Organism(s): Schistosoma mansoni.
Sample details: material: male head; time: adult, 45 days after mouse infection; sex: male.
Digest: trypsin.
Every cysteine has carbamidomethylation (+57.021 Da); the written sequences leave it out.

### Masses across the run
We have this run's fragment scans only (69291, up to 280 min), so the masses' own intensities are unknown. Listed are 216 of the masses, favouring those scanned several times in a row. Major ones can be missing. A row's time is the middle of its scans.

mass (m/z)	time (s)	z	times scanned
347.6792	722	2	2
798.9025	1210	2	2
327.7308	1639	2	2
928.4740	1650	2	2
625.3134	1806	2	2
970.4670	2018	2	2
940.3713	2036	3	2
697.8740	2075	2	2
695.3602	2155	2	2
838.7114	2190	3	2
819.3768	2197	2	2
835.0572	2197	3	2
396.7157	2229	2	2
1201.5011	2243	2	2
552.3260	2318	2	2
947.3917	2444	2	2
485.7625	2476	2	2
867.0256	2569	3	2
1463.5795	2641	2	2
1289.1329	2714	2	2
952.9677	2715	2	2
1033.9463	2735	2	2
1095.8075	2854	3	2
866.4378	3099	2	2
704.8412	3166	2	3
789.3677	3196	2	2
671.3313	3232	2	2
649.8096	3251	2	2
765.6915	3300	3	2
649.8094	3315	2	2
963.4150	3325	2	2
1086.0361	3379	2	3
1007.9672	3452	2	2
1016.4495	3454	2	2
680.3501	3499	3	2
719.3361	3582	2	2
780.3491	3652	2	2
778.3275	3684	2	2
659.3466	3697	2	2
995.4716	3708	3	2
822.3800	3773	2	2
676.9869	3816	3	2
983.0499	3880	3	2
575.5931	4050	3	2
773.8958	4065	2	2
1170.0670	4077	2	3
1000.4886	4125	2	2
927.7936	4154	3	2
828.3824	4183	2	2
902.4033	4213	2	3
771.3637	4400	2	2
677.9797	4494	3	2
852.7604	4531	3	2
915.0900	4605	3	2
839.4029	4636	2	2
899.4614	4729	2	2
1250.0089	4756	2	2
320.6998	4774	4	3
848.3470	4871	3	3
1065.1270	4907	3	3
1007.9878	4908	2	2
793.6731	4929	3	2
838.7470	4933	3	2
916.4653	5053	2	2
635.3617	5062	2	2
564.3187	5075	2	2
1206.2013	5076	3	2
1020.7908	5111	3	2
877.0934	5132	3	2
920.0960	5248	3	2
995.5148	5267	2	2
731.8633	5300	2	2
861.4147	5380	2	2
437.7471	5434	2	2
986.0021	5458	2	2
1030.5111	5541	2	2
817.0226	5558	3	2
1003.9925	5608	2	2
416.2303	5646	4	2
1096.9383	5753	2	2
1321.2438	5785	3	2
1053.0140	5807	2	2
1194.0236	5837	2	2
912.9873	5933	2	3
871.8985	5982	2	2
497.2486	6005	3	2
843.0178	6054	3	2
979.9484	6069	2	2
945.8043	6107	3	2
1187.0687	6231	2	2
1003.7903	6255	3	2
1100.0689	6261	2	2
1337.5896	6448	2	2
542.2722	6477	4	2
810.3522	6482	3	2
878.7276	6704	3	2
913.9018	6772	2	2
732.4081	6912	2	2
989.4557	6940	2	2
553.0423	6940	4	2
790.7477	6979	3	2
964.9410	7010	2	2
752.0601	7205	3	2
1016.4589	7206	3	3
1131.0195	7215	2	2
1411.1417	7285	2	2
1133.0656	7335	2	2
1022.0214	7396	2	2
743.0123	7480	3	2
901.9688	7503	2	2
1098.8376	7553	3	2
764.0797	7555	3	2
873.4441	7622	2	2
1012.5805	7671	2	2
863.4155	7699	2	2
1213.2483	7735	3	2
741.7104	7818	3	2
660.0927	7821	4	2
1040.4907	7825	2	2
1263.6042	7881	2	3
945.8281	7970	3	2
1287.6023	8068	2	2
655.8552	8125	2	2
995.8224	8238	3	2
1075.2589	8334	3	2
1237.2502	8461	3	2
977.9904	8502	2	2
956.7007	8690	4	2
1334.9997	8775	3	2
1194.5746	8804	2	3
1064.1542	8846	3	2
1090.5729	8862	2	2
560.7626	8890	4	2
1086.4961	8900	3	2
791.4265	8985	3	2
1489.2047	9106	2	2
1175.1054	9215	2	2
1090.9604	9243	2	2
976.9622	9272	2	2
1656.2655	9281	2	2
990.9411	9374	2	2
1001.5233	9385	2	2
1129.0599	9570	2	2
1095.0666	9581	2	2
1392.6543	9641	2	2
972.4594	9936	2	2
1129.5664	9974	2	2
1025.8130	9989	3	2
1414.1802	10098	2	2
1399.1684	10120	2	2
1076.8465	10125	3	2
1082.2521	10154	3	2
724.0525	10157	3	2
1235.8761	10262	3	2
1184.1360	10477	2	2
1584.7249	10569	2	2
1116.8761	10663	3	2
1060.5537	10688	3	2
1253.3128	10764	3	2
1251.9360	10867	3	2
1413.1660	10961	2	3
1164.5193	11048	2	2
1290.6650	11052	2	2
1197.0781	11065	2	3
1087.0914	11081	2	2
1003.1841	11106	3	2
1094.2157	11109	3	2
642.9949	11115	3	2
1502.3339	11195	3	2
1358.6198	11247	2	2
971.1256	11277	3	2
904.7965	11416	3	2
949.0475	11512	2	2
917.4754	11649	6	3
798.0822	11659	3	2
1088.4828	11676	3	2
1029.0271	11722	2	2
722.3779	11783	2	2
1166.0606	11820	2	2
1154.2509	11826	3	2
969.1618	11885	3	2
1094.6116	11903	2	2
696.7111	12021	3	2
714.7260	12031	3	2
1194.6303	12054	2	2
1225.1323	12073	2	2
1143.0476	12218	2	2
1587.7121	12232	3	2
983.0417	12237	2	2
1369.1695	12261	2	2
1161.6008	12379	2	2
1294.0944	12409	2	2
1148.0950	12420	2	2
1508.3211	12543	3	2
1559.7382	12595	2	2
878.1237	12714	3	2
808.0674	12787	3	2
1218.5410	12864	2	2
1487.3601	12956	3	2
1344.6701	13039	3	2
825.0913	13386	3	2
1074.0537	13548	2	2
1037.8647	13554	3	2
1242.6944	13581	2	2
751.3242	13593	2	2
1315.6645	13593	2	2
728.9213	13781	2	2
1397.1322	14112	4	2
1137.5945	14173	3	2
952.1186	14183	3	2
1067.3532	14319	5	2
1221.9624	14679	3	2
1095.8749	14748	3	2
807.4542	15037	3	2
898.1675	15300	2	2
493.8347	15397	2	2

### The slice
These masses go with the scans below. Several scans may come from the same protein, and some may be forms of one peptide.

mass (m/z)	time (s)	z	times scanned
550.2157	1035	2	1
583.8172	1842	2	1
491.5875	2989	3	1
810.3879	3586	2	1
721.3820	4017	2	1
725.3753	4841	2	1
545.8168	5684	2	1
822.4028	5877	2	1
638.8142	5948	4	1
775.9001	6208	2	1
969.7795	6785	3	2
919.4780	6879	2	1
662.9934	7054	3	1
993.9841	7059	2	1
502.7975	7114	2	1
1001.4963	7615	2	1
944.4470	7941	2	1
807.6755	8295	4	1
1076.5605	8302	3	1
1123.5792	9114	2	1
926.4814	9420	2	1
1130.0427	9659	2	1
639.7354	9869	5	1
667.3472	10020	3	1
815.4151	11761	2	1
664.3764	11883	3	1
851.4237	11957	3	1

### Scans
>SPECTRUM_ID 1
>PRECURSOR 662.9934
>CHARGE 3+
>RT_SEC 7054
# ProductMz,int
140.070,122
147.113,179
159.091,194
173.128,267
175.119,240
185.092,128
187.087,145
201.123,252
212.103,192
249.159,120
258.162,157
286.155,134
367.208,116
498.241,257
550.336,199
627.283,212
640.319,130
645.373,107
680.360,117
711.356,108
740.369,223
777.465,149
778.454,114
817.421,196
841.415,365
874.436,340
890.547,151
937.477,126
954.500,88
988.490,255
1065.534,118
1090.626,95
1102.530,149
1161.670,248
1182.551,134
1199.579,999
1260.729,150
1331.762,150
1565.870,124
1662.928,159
Plausible peptides:
* VWSLGSGTPNFTLEGHER (firm)
Source protein: Beta'-coat protein (A0A3Q0KCM5)
Interpreted peaks: 159.091 [imm. W] | 173.128 [int. SL-CO] | 175.119 [y1] | 201.123 [int. SL] | 212.103 [int. PN] | 258.162 [a2] | 286.155 [b2] | 498.241 [y4] | 627.283 [y5] | 740.369 [y6] | 841.415 [y7] | 988.490 [y8] | 1102.530 [y9] | 1182.551 [y10-NH3] | 1199.579 [y10]
Likely co-fragmented peptide: QTPPPHAVAAELNIYVIR, 3+, precursor 663.70. Ions: 550.336 [y4] | 777.465 [y6] | 890.547 [y7] | 1090.626 [y9] | 1260.729 [y11] | 1331.762 [y12] | 1565.870 [y14] | 1662.928 [y15]

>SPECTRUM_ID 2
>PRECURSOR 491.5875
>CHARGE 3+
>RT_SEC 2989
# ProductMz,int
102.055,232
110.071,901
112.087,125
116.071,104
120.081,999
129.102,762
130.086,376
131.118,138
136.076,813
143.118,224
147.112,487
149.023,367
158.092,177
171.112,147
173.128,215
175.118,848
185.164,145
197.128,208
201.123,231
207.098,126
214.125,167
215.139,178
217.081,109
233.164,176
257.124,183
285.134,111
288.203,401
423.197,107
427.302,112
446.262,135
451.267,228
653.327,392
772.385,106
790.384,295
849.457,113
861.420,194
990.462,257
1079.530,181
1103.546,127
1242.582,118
Plausible peptides:
* IQQIEAHSDYIR (firm)
Source protein: Beta'-coat protein (A0A3Q0KCM5)
Interpreted peaks: 102.055 [imm. E] | 110.071 [imm. H] | 112.087 [imm. R-NH3] | 136.076 [imm. Y] | 158.092 [y1-NH3] | 175.118 [y1] | 257.124 [int. QQ] | 288.203 [y2] | 451.267 [y3] | 653.327 [y5] | 790.384 [y6] | 861.420 [y7] | 990.462 [y8] | 1103.546 [y9]

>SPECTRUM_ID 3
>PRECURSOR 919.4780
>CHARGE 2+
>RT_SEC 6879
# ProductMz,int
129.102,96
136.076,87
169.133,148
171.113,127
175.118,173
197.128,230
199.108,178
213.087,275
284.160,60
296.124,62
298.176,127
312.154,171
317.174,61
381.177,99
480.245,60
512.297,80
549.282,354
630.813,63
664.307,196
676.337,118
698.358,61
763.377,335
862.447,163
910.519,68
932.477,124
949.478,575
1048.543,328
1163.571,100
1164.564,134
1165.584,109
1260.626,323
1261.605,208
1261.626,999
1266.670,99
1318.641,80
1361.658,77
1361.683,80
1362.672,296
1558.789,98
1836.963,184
Plausible peptides:
* SENQIDQLLVADSLHR (good)
Source protein: Putative wd-repeat protein (A0A3Q0KRS2)
Interpreted peaks: 175.118 [y1] | 512.297 [y4] | 698.358 [y6] | 910.519 [y8] | 1266.670 [y11]

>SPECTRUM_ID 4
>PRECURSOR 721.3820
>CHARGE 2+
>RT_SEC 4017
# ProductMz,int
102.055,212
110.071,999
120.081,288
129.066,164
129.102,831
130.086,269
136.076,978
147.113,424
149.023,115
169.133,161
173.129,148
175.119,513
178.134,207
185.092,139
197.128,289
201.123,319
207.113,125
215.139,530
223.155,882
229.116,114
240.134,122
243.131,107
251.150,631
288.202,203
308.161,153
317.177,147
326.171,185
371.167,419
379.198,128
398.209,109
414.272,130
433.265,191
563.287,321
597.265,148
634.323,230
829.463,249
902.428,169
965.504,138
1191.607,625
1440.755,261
Plausible peptides:
* HLPEYSNAEIIR (good)
Source protein: UPF0160 protein MYG1, mitochondrial (A0A5K4EZL1)
Interpreted peaks: 102.055 [imm. E] | 110.071 [imm. H] | 136.076 [imm. Y] | 175.119 [y1] | 223.155 [a2] | 251.150 [b2] | 288.202 [y2] | 634.323 [b11 2+] | 965.504 [y8] | 1191.607 [y10]

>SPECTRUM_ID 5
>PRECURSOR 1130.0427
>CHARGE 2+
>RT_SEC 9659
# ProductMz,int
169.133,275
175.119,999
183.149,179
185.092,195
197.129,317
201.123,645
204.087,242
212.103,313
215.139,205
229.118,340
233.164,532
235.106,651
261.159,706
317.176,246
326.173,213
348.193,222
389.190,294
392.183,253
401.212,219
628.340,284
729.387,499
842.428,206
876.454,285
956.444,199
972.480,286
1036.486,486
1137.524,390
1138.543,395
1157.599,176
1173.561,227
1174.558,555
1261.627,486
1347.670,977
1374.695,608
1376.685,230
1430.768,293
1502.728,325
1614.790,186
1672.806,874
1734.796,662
Plausible peptides:
* FIYYPNNPLTCFPNETIR (good)
Source protein: FERM domain-containing protein (A0A3Q0KKE6)
Interpreted peaks: 175.119 [y1] | 233.164 [a2] | 261.159 [b2] | 729.387 [y6] | 876.454 [y7] | 1036.486 [y8] | 1137.524 [y9] | 1347.670 [y11] | 1672.806 [y14]

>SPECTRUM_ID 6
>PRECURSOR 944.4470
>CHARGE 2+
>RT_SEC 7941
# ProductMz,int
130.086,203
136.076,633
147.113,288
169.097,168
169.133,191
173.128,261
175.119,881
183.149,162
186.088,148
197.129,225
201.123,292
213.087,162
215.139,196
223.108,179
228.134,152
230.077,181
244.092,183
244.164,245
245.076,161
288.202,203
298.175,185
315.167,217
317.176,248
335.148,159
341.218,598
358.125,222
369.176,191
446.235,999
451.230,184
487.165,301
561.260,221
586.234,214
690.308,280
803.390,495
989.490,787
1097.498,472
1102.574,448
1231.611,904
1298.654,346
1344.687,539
Plausible peptides:
* ANDNELELSVIEDGVDR (firm)
Source protein: Apoptosis inhibitor, putative (G4LV39)
Interpreted peaks: 173.128 [int. LS-CO] | 175.119 [y1] | 186.088 [b2] | 201.123 [int. LS] | 230.077 [int. ND] | 244.092 [int. NE] | 245.076 [int. ED] | 446.235 [y4] | 561.260 [y5] | 690.308 [y6] | 803.390 [y7] | 989.490 [y9] | 1102.574 [y10] | 1231.611 [y11] | 1344.687 [y12]

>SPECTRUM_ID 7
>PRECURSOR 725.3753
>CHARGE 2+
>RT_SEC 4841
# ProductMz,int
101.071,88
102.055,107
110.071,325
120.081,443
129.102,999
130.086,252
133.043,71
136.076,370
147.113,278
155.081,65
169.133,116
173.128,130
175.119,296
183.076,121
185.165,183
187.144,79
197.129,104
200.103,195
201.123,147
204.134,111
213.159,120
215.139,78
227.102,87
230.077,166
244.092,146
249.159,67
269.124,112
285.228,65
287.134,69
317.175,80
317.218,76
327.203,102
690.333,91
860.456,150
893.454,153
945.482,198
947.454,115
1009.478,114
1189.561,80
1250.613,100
Plausible peptides:
* VLTDAFIYHTNR (fair)
* TIDGTMANSGQLIK via the M+1 peak (speculative)
Source protein: GCV_T domain-containing protein (A0A3Q0KSV2), if the peptide is right
Interpreted peaks (best match): 110.071 [imm. H] | 120.081 [imm. F] | 136.076 [imm. Y] | 175.119 [y1] | 185.165 [a2] | 213.159 [b2] | 690.333 [y5]

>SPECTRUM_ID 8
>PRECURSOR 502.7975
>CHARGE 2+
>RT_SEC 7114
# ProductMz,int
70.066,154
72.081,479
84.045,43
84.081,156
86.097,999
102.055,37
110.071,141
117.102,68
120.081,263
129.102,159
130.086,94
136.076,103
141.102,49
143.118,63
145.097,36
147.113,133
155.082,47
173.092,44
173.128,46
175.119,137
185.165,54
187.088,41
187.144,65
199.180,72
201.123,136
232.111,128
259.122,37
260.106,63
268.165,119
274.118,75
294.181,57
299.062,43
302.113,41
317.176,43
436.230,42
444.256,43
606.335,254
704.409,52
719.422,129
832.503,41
Plausible peptides:
* ATLLGIFNR (firm)
Source protein: Apoptosis inhibitor, putative (G4LV39)
Interpreted peaks: 86.097 [imm. L/I] | 120.081 [imm. F] | 145.097 [a2] | 155.082 [b2-H2O] | 173.092 [b2] | 175.119 [y1] | 268.165 [b3-H2O] | 436.230 [y3] | 606.335 [y5] | 719.422 [y6] | 832.503 [y7]

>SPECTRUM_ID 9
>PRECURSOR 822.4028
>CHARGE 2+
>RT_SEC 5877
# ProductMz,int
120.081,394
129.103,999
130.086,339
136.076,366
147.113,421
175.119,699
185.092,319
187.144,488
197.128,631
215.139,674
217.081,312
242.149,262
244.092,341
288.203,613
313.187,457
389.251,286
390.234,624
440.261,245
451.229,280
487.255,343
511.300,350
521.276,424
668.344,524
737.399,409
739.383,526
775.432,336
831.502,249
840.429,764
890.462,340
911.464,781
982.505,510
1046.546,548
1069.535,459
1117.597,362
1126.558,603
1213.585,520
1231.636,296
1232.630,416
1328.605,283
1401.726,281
Plausible peptides:
* LTTDSGSAATAFMSGVK (firm)
Source protein: alkaline phosphatase (AP, D7R925)
Interpreted peaks: 120.081 [imm. F] | 129.103 [y1-H2O] | 130.086 [y1-NH3] | 147.113 [y1] | 187.144 [a2] | 197.128 [b2-H2O] | 215.139 [b2] | 217.081 [int. TD] | 390.234 [y4] | 521.276 [y5] | 668.344 [y6] | 739.383 [y7] | 840.429 [y8] | 911.464 [y9] | 982.505 [y10] | 1069.535 [y11] | 1126.558 [y12] | 1213.585 [y13] | 1328.605 [y14]

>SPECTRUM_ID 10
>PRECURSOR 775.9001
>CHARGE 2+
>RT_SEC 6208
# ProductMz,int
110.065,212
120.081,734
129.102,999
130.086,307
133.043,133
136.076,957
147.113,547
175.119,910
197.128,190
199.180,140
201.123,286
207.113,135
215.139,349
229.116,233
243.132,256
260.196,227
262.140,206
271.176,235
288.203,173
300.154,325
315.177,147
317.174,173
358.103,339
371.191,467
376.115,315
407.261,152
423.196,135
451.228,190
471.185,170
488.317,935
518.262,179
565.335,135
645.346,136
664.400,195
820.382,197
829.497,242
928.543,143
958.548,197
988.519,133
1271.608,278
Plausible peptides: none found

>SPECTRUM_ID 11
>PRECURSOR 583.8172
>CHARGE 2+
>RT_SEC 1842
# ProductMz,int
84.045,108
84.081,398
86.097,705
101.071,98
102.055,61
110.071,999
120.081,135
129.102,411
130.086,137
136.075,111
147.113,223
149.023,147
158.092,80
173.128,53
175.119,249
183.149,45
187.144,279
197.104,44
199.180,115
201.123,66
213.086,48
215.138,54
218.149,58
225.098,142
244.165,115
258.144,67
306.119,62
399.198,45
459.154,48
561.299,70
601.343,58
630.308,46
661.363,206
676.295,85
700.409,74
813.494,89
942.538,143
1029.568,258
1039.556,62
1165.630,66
Plausible peptides:
* HSELVQANLR (firm)
Source protein: Beta'-coat protein (A0A3Q0KCM5)
Interpreted peaks: 84.045 [imm. E-H2O] | 86.097 [imm. L/I] | 101.071 [imm. Q] | 102.055 [imm. E] | 110.071 [imm. H] | 158.092 [y1-NH3] | 175.119 [y1] | 197.104 [a2] | 225.098 [b2] | 601.343 [y5] | 700.409 [y6] | 813.494 [y7] | 942.538 [y8] | 1029.568 [y9]

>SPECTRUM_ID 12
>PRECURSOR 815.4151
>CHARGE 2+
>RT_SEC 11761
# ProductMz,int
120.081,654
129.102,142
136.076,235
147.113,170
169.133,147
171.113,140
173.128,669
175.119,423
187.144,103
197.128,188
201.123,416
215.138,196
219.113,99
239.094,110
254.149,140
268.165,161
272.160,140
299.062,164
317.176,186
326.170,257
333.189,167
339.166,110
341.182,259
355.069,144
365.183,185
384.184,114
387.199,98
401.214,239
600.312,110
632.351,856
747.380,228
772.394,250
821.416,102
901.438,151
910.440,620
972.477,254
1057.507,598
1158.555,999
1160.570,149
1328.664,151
Plausible peptides:
* SLTGLTFYDWLTGR (firm)
Source protein: Beta'-coat protein (A0A3Q0KCM5)
Interpreted peaks: 120.081 [imm. F] | 136.076 [imm. Y] | 171.113 [int. GL] | 173.128 [a2] | 175.119 [y1] | 187.144 [int. LT-CO] | 197.128 [int. LT-H2O] | 201.123 [b2] | 215.138 [int. LT] | 254.149 [int. LTG-H2O] | 272.160 [int. LTG] | 333.189 [y3] | 341.182 [b4-H2O] | 632.351 [y5] | 747.380 [y6] | 910.440 [y7] | 1057.507 [y8] | 1158.555 [y9] | 1328.664 [y11]

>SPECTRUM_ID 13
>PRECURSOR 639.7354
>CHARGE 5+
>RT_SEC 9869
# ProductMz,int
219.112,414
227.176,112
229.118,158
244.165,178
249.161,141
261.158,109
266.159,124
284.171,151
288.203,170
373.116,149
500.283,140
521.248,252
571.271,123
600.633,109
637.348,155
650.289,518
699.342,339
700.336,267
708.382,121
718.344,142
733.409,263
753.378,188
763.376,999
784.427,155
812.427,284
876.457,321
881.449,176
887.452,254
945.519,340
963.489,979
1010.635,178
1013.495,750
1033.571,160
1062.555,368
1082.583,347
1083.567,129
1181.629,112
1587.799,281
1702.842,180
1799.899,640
Plausible peptides:
* GLRDEQLSNIVGLPDCVFVHSTGFLGVHK (good)
Source protein: UPF0160 protein MYG1, mitochondrial (A0A5K4EZL1)
Interpreted peaks: 266.159 [y2-H2O] | 284.171 [y2] | 373.116 [int. PDC] | 600.633 [y16 3+] | 699.342 [b6] | 784.427 [a7] | 812.427 [b7] | 881.449 [b24 3+] | 945.519 [y9] | 1013.495 [b9] | 1082.583 [y10] | 1181.629 [y11] | 1587.799 [y14] | 1702.842 [y15] | 1799.899 [y16]

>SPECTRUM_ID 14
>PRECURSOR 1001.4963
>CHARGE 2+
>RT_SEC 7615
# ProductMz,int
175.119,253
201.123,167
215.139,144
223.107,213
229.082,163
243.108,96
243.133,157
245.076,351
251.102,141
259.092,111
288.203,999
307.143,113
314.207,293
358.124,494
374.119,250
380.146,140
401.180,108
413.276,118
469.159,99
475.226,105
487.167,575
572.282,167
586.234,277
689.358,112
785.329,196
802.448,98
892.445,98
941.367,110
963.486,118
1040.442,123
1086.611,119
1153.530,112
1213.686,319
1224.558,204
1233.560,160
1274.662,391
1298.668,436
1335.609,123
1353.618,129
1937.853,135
Plausible peptides:
* LENQDQPTLAEMTEAAIK (tentative)
Source protein: alkaline phosphatase (AP, D7R925), if the peptide is right
Interpreted peaks: 215.139 [a2] | 243.133 [b2] | 314.207 [y3-NH3] | 892.445 [y8] | 963.486 [y9] | 1274.662 [y12] | 1353.618 [b12-NH3]

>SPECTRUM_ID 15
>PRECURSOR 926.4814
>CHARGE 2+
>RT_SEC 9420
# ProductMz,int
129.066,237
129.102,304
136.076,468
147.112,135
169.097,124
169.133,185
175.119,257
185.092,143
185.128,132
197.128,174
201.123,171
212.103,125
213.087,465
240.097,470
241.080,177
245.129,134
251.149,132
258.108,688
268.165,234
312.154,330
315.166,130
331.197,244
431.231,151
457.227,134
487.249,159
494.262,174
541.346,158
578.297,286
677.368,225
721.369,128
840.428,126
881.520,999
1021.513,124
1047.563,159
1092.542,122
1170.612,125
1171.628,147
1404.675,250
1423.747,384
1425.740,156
Plausible peptides:
* EQIPDVPAVYFVYPSK (good)
Source protein: Sly1-related (A0A3Q0KII1)
Interpreted peaks: 129.102 [y1-H2O] | 136.076 [imm. Y] | 147.112 [y1] | 240.097 [b2-H2O] | 241.080 [b2-NH3] | 258.108 [b2] | 268.165 [int. VPA] | 312.154 [int. PDV] | 331.197 [y3] | 431.231 [int. PAVY] | 494.262 [y4] | 578.297 [int. PAVYF] | 677.368 [int. PAVYFV] | 1170.612 [y10]

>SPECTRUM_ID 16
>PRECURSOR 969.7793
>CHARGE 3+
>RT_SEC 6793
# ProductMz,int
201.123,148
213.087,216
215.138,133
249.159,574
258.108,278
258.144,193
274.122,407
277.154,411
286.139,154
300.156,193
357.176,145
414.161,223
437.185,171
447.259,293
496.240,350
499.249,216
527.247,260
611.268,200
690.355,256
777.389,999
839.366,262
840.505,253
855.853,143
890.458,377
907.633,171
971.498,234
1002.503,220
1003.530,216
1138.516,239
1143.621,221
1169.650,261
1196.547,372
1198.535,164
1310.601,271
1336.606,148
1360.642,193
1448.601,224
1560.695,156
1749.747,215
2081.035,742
Plausible peptides:
* YLADAVPDSNLSTINNNHEDIDGYEK (tentative)
Source protein: Beta'-coat protein (A0A3Q0KCM5), if the peptide is right
Interpreted peaks: 249.159 [a2] | 258.144 [y2-H2O] | 277.154 [b2] | 496.240 [y4] | 611.268 [y5] | 839.366 [y7] | 1560.695 [y13]

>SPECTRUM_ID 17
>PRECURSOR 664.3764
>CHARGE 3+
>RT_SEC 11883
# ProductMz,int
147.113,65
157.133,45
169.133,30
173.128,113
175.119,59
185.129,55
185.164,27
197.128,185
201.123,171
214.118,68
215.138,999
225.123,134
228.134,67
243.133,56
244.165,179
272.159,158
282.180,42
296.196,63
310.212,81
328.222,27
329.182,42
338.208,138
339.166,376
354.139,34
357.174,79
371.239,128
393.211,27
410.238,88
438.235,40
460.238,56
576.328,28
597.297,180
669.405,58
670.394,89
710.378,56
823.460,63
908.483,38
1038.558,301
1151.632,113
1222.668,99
Plausible peptides:
* ELNVISLALSQLLHSEPK (firm)
Source protein: Apoptosis inhibitor, putative (G4LV39)
Interpreted peaks: 147.113 [y1] | 157.133 [int. LA-CO] | 173.128 [int. IS-CO] | 185.129 [int. LA] | 201.123 [int. IS] | 214.118 [int. NV] | 215.138 [a2] | 225.123 [b2-H2O] | 228.134 [int. LN] | 243.133 [b2] | 244.165 [y2] | 272.159 [int. SLA] | 329.182 [a3] | 339.166 [b3-H2O] | 354.139 [int. HSE] | 357.174 [b3] | 438.235 [b4-H2O] | 460.238 [y4] | 576.328 [y10 2+] | 597.297 [y5] | 710.378 [y6] | 823.460 [y7] | 1038.558 [y9] | 1151.632 [y10] | 1222.668 [y11]

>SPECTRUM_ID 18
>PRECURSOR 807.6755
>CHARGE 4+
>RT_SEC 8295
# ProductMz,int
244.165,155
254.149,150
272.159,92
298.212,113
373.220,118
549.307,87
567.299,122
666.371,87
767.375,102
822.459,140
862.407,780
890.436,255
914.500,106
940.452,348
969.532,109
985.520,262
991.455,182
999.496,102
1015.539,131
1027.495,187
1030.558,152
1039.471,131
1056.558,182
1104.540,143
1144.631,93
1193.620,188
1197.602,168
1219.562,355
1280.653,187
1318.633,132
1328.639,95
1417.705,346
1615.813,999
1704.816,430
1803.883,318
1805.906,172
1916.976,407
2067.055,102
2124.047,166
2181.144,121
Plausible peptides:
* ALSLVDQQETLLLVTADHSHAYGVVGHPTR (good)
Source protein: alkaline phosphatase (AP, D7R925)
Interpreted peaks: 244.165 [a3] | 254.149 [b3-H2O] | 272.159 [b3] | 373.220 [y3] | 567.299 [y5] | 666.371 [y6] | 822.459 [y8] | 985.520 [y9] | 1015.539 [y19 2+] | 1056.558 [y10] | 1193.620 [y11] | 1280.653 [y12] | 1417.705 [y13] | 1704.816 [y16] | 1803.883 [y17] | 1916.976 [y18]

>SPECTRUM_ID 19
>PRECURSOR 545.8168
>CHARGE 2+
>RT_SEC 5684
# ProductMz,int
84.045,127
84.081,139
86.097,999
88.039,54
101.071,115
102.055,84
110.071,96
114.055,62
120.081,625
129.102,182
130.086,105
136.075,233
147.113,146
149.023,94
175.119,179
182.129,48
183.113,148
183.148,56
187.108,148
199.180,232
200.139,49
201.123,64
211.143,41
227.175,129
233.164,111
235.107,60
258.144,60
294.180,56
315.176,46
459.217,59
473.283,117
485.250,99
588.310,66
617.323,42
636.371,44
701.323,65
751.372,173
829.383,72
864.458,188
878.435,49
Plausible peptides:
* ILIYDQLGR (firm)
Source protein: Sly1-related (A0A3Q0KII1)
Interpreted peaks: 84.045 [imm. Q-NH3] | 86.097 [imm. L/I] | 88.039 [imm. D] | 101.071 [imm. Q] | 136.075 [imm. Y] | 175.119 [y1] | 199.180 [a2] | 227.175 [b2] | 473.283 [y4] | 588.310 [y5] | 751.372 [y6] | 864.458 [y7]

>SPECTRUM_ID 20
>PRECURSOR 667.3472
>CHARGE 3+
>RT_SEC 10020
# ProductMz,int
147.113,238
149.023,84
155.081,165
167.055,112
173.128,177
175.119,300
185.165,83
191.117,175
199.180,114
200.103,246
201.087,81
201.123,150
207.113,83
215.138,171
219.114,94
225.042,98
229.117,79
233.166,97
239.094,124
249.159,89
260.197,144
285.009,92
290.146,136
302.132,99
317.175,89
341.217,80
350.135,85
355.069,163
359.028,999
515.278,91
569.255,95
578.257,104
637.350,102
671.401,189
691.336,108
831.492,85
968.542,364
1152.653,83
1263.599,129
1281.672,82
Plausible peptides:
* GAAFSDVAEAIHEEVTILK (good)
Source protein: Sly1-related (A0A3Q0KII1)
Interpreted peaks: 147.113 [y1] | 200.103 [b3] | 260.197 [y2] | 968.542 [y8] | 1152.653 [y10]

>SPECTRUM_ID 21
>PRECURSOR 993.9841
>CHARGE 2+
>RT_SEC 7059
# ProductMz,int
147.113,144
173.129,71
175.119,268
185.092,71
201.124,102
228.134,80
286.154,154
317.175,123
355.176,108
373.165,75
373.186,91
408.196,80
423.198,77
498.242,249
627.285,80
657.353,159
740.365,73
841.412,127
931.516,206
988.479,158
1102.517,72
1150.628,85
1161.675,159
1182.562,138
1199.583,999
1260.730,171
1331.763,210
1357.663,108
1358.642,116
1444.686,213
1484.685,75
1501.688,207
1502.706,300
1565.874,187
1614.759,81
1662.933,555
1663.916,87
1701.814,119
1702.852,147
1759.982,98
The same neutral mass as scan 1, in a different charge state and at about the same time. Recurring here: that scan's y1, y4, y5, y6, y7, y8, y9 and y10.
Plausible peptides:
* VWSLGSGTPNFTLEGHER (firm)
Source protein: Beta'-coat protein (A0A3Q0KCM5)
Interpreted peaks: 173.129 [int. SL-CO] | 175.119 [y1] | 201.124 [int. SL] | 286.154 [b2] | 355.176 [b3-H2O] | 373.186 [b3] | 498.242 [y4] | 627.285 [y5] | 740.365 [y6] | 841.412 [y7] | 988.479 [y8] | 1102.517 [y9] | 1182.562 [y10-NH3] | 1199.583 [y10] | 1357.663 [y12] | 1444.686 [y13] | 1484.685 [y14-NH3] | 1501.688 [y14] | 1614.759 [y15] | 1701.814 [y16]

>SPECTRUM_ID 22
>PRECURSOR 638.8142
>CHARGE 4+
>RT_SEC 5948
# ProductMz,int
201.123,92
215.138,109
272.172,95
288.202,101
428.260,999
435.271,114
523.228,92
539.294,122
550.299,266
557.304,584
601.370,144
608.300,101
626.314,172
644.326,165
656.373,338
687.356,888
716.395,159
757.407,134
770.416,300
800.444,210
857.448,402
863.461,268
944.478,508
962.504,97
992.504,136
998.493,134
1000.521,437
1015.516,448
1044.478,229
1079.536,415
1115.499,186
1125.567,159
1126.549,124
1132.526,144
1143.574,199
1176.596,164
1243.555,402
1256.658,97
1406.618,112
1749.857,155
Plausible peptides:
* IDHGNHQNQAQYALTETLELEK (tentative)
Source protein: alkaline phosphatase (AP, D7R925), if the peptide is right
Interpreted peaks: 201.123 [a2] | 962.504 [y8] | 1115.499 [b10] | 1243.555 [b11] | 1406.618 [b12]

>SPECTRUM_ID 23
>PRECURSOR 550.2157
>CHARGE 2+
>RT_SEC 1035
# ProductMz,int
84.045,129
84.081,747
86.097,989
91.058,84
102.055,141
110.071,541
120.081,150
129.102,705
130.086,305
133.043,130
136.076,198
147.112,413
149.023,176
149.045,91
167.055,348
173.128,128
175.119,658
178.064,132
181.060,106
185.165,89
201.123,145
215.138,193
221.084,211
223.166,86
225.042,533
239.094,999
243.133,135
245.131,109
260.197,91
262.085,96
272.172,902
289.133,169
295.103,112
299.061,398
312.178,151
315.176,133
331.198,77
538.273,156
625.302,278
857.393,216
Plausible peptides:
* CCECTELK (good)
Source protein: alkaline phosphatase (AP, D7R925)
Interpreted peaks: 84.045 [imm. E-H2O] | 84.081 [imm. K-NH3] | 86.097 [imm. L/I] | 102.055 [imm. E] | 129.102 [y1-H2O] | 130.086 [y1-NH3] | 133.043 [a1] | 147.112 [y1] | 260.197 [y2]

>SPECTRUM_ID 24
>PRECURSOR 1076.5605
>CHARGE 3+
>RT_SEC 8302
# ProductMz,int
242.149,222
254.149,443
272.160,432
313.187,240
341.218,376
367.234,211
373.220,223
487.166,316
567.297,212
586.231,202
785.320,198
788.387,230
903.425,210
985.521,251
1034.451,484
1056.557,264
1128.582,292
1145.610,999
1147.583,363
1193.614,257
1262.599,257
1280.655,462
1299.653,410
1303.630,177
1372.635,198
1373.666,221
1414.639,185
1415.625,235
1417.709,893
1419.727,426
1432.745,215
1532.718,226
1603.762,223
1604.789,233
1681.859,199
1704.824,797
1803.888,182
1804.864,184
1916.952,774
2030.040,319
Same neutral mass as scan 18, at another charge and at about the same time. The peaks in common include scan 18's y9, y10, y11, y12, y13, y16, y17 and y18.
Plausible peptides:
* ALSLVDQQETLLLVTADHSHAYGVVGHPTR (good)
Source protein: alkaline phosphatase (AP, D7R925)
Interpreted peaks: 254.149 [b3-H2O] | 272.160 [b3] | 313.187 [int. GVVG] | 367.234 [b4-H2O] | 373.220 [y3] | 567.297 [y5] | 985.521 [y9] | 1056.557 [y10] | 1193.614 [y11] | 1280.655 [y12] | 1417.709 [y13] | 1419.727 [b27-NH3 2+] | 1532.718 [y14] | 1603.762 [y15] | 1704.824 [y16] | 1803.888 [y17] | 1916.952 [y18] | 2030.040 [y19]

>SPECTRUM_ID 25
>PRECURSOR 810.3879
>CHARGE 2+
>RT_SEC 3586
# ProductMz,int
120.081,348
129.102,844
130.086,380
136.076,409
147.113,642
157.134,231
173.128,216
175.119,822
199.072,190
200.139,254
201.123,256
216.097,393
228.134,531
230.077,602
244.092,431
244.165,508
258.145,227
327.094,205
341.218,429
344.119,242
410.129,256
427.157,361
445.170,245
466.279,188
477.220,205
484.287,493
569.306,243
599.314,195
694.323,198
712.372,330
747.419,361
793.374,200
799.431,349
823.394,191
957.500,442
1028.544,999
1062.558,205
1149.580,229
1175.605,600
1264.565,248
Plausible peptides:
* DNNTFASASLDHTVK (firm)
Source protein: Beta'-coat protein (A0A3Q0KCM5)
Interpreted peaks: 120.081 [imm. F] | 129.102 [y1-H2O] | 130.086 [y1-NH3] | 147.113 [y1] | 173.128 [int. SL-CO] | 201.123 [int. SL] | 216.097 [int. NT] | 230.077 [b2] | 327.094 [b3-NH3] | 344.119 [b3] | 427.157 [b4-H2O] | 445.170 [b4] | 466.279 [y4-H2O] | 484.287 [y4] | 599.314 [y5] | 799.431 [y7] | 957.500 [y9] | 1028.544 [y10] | 1175.605 [y11]

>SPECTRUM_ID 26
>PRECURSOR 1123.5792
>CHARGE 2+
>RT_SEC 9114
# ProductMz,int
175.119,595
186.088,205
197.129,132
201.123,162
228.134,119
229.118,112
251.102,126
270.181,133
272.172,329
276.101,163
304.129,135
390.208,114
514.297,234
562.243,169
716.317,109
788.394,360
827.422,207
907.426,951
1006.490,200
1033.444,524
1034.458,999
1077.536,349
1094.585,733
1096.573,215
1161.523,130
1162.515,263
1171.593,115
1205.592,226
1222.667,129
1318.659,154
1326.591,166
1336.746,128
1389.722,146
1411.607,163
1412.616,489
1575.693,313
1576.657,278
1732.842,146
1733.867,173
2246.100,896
Plausible peptides:
* LVGMISQQALQAVPTFNASDR (good)
Source protein: Apoptosis inhibitor, putative (G4LV39)
Interpreted peaks: 175.119 [y1] | 270.181 [b3] | 514.297 [b5] | 907.426 [y8] | 1006.490 [y9] | 1077.536 [y10] | 1205.592 [y11] | 1222.667 [b12-H2O] | 1318.659 [y12] | 1389.722 [y13] | 1732.842 [y16]

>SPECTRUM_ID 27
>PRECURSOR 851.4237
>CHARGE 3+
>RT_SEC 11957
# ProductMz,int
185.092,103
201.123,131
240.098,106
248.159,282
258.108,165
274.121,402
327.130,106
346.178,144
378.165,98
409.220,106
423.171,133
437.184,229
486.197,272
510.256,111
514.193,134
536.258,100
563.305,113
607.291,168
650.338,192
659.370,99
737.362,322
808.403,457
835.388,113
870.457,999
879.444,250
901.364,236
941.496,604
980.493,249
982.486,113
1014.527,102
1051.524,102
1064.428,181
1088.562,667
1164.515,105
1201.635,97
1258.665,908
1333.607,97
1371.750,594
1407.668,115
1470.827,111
Plausible peptides:
* QTDWSSVDYVLGLFAPNHLAYR (good)
Source protein: alkaline phosphatase (AP, D7R925)
Interpreted peaks: 327.130 [b3-H2O] | 378.165 [int. VDY] | 409.220 [y3] | 514.193 [b4-NH3] | 659.370 [y5] | 870.457 [y7] | 901.364 [b8-H2O] | 941.496 [y8] | 1064.428 [b9-H2O] | 1088.562 [y9] | 1201.635 [y10] | 1258.665 [y11] | 1333.607 [b12-H2O] | 1371.750 [y12] | 1470.827 [y13]
Likely co-fragmented peptide: LCYVALDFEQEMATAASSSSLEK, 3+, precursor 850.73. Ions: 274.121 [b2] | 437.184 [b3] | 563.305 [y5] | 607.291 [b5] | 650.338 [y6] | 737.362 [y7] | 808.403 [y8] | 879.444 [y9] | 980.493 [y10] | 1051.524 [y11]

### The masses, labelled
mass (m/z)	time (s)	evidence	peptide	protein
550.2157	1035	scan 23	CCECTELK	alkaline phosphatase (D7R925)
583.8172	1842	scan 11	HSELVQANLR	Beta'-coat protein (A0A3Q0KCM5)
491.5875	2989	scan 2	IQQIEAHSDYIR	Beta'-coat protein (A0A3Q0KCM5)
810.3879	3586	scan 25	DNNTFASASLDHTVK	Beta'-coat protein (A0A3Q0KCM5)
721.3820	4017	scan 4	HLPEYSNAEIIR	UPF0160 protein MYG1, mitochondrial (A0A5K4EZL1)
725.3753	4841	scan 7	VLTDAFIYHTNR (uncertain)	GCV_T domain-containing protein (A0A3Q0KSV2), if the peptide is right
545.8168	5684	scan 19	ILIYDQLGR	Sly1-related (A0A3Q0KII1)
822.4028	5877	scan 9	LTTDSGSAATAFMSGVK	alkaline phosphatase (D7R925)
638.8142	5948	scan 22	IDHGNHQNQAQYALTETLELEK (uncertain)	alkaline phosphatase (D7R925), if the peptide is right
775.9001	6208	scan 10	unknown	-
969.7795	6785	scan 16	YLADAVPDSNLSTINNNHEDIDGYEK (uncertain)	Beta'-coat protein (A0A3Q0KCM5), if the peptide is right
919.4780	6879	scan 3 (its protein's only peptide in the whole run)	SENQIDQLLVADSLHR	Putative wd-repeat protein (A0A3Q0KRS2) (rests on one peptide)
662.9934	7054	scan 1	VWSLGSGTPNFTLEGHER	Beta'-coat protein (A0A3Q0KCM5)
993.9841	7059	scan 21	VWSLGSGTPNFTLEGHER	Beta'-coat protein (A0A3Q0KCM5)
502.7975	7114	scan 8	ATLLGIFNR	Apoptosis inhibitor, putative (G4LV39)
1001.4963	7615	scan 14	LENQDQPTLAEMTEAAIK (uncertain)	alkaline phosphatase (D7R925), if the peptide is right
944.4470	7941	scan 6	ANDNELELSVIEDGVDR	Apoptosis inhibitor, putative (G4LV39)
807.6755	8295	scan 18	ALSLVDQQETLLLVTADHSHAYGVVGHPTR	alkaline phosphatase (D7R925)
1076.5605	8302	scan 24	ALSLVDQQETLLLVTADHSHAYGVVGHPTR	alkaline phosphatase (D7R925)
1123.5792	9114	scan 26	LVGMISQQALQAVPTFNASDR	Apoptosis inhibitor, putative (G4LV39)
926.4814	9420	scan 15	EQIPDVPAVYFVYPSK	Sly1-related (A0A3Q0KII1)
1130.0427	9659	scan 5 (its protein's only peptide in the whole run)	FIYYPNNPLTCFPNETIR	FERM domain-containing protein (A0A3Q0KKE6) (rests on one peptide)
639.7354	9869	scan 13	GLRDEQLSNIVGLPDCVFVHSTGFLGVHK	UPF0160 protein MYG1, mitochondrial (A0A5K4EZL1)
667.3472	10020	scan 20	GAAFSDVAEAIHEEVTILK	Sly1-related (A0A3Q0KII1)
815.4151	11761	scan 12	SLTGLTFYDWLTGR	Beta'-coat protein (A0A3Q0KCM5)
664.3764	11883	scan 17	ELNVISLALSQLLHSEPK	Apoptosis inhibitor, putative (G4LV39)
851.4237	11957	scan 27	QTDWSSVDYVLGLFAPNHLAYR	alkaline phosphatase (D7R925)

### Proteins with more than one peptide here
- Scans 1, 2, 11, 12, 21 and 25: 5 peptides of Beta'-coat protein (A0A3Q0KCM5). These scans cover residues 92-103, 154-186, 319-328 and 449-462 of its 1023 residues. Scan 16 may belong here too.
- Scans 4 and 13: 2 peptides of UPF0160 protein MYG1, mitochondrial (A0A5K4EZL1). These scans cover residues 29-40 and 299-327 of its 346 residues.
- Scans 6, 8, 17 and 26: 4 peptides of Apoptosis inhibitor, putative (G4LV39). These scans cover residues 117-143, 218-238 and 382-398 of its 539 residues.
- Scans 9, 18, 23, 24 and 27: 4 peptides of alkaline phosphatase (AP, D7R925). These scans cover residues 119-135, 149-156, 285-306 and 368-397 of its 536 residues. Scans 14 and 22 may belong here too.
- Scans 15, 19 and 20: 3 peptides of Sly1-related (A0A3Q0KII1). These scans cover residues 18-26, 54-69 and 346-364 of its 741 residues.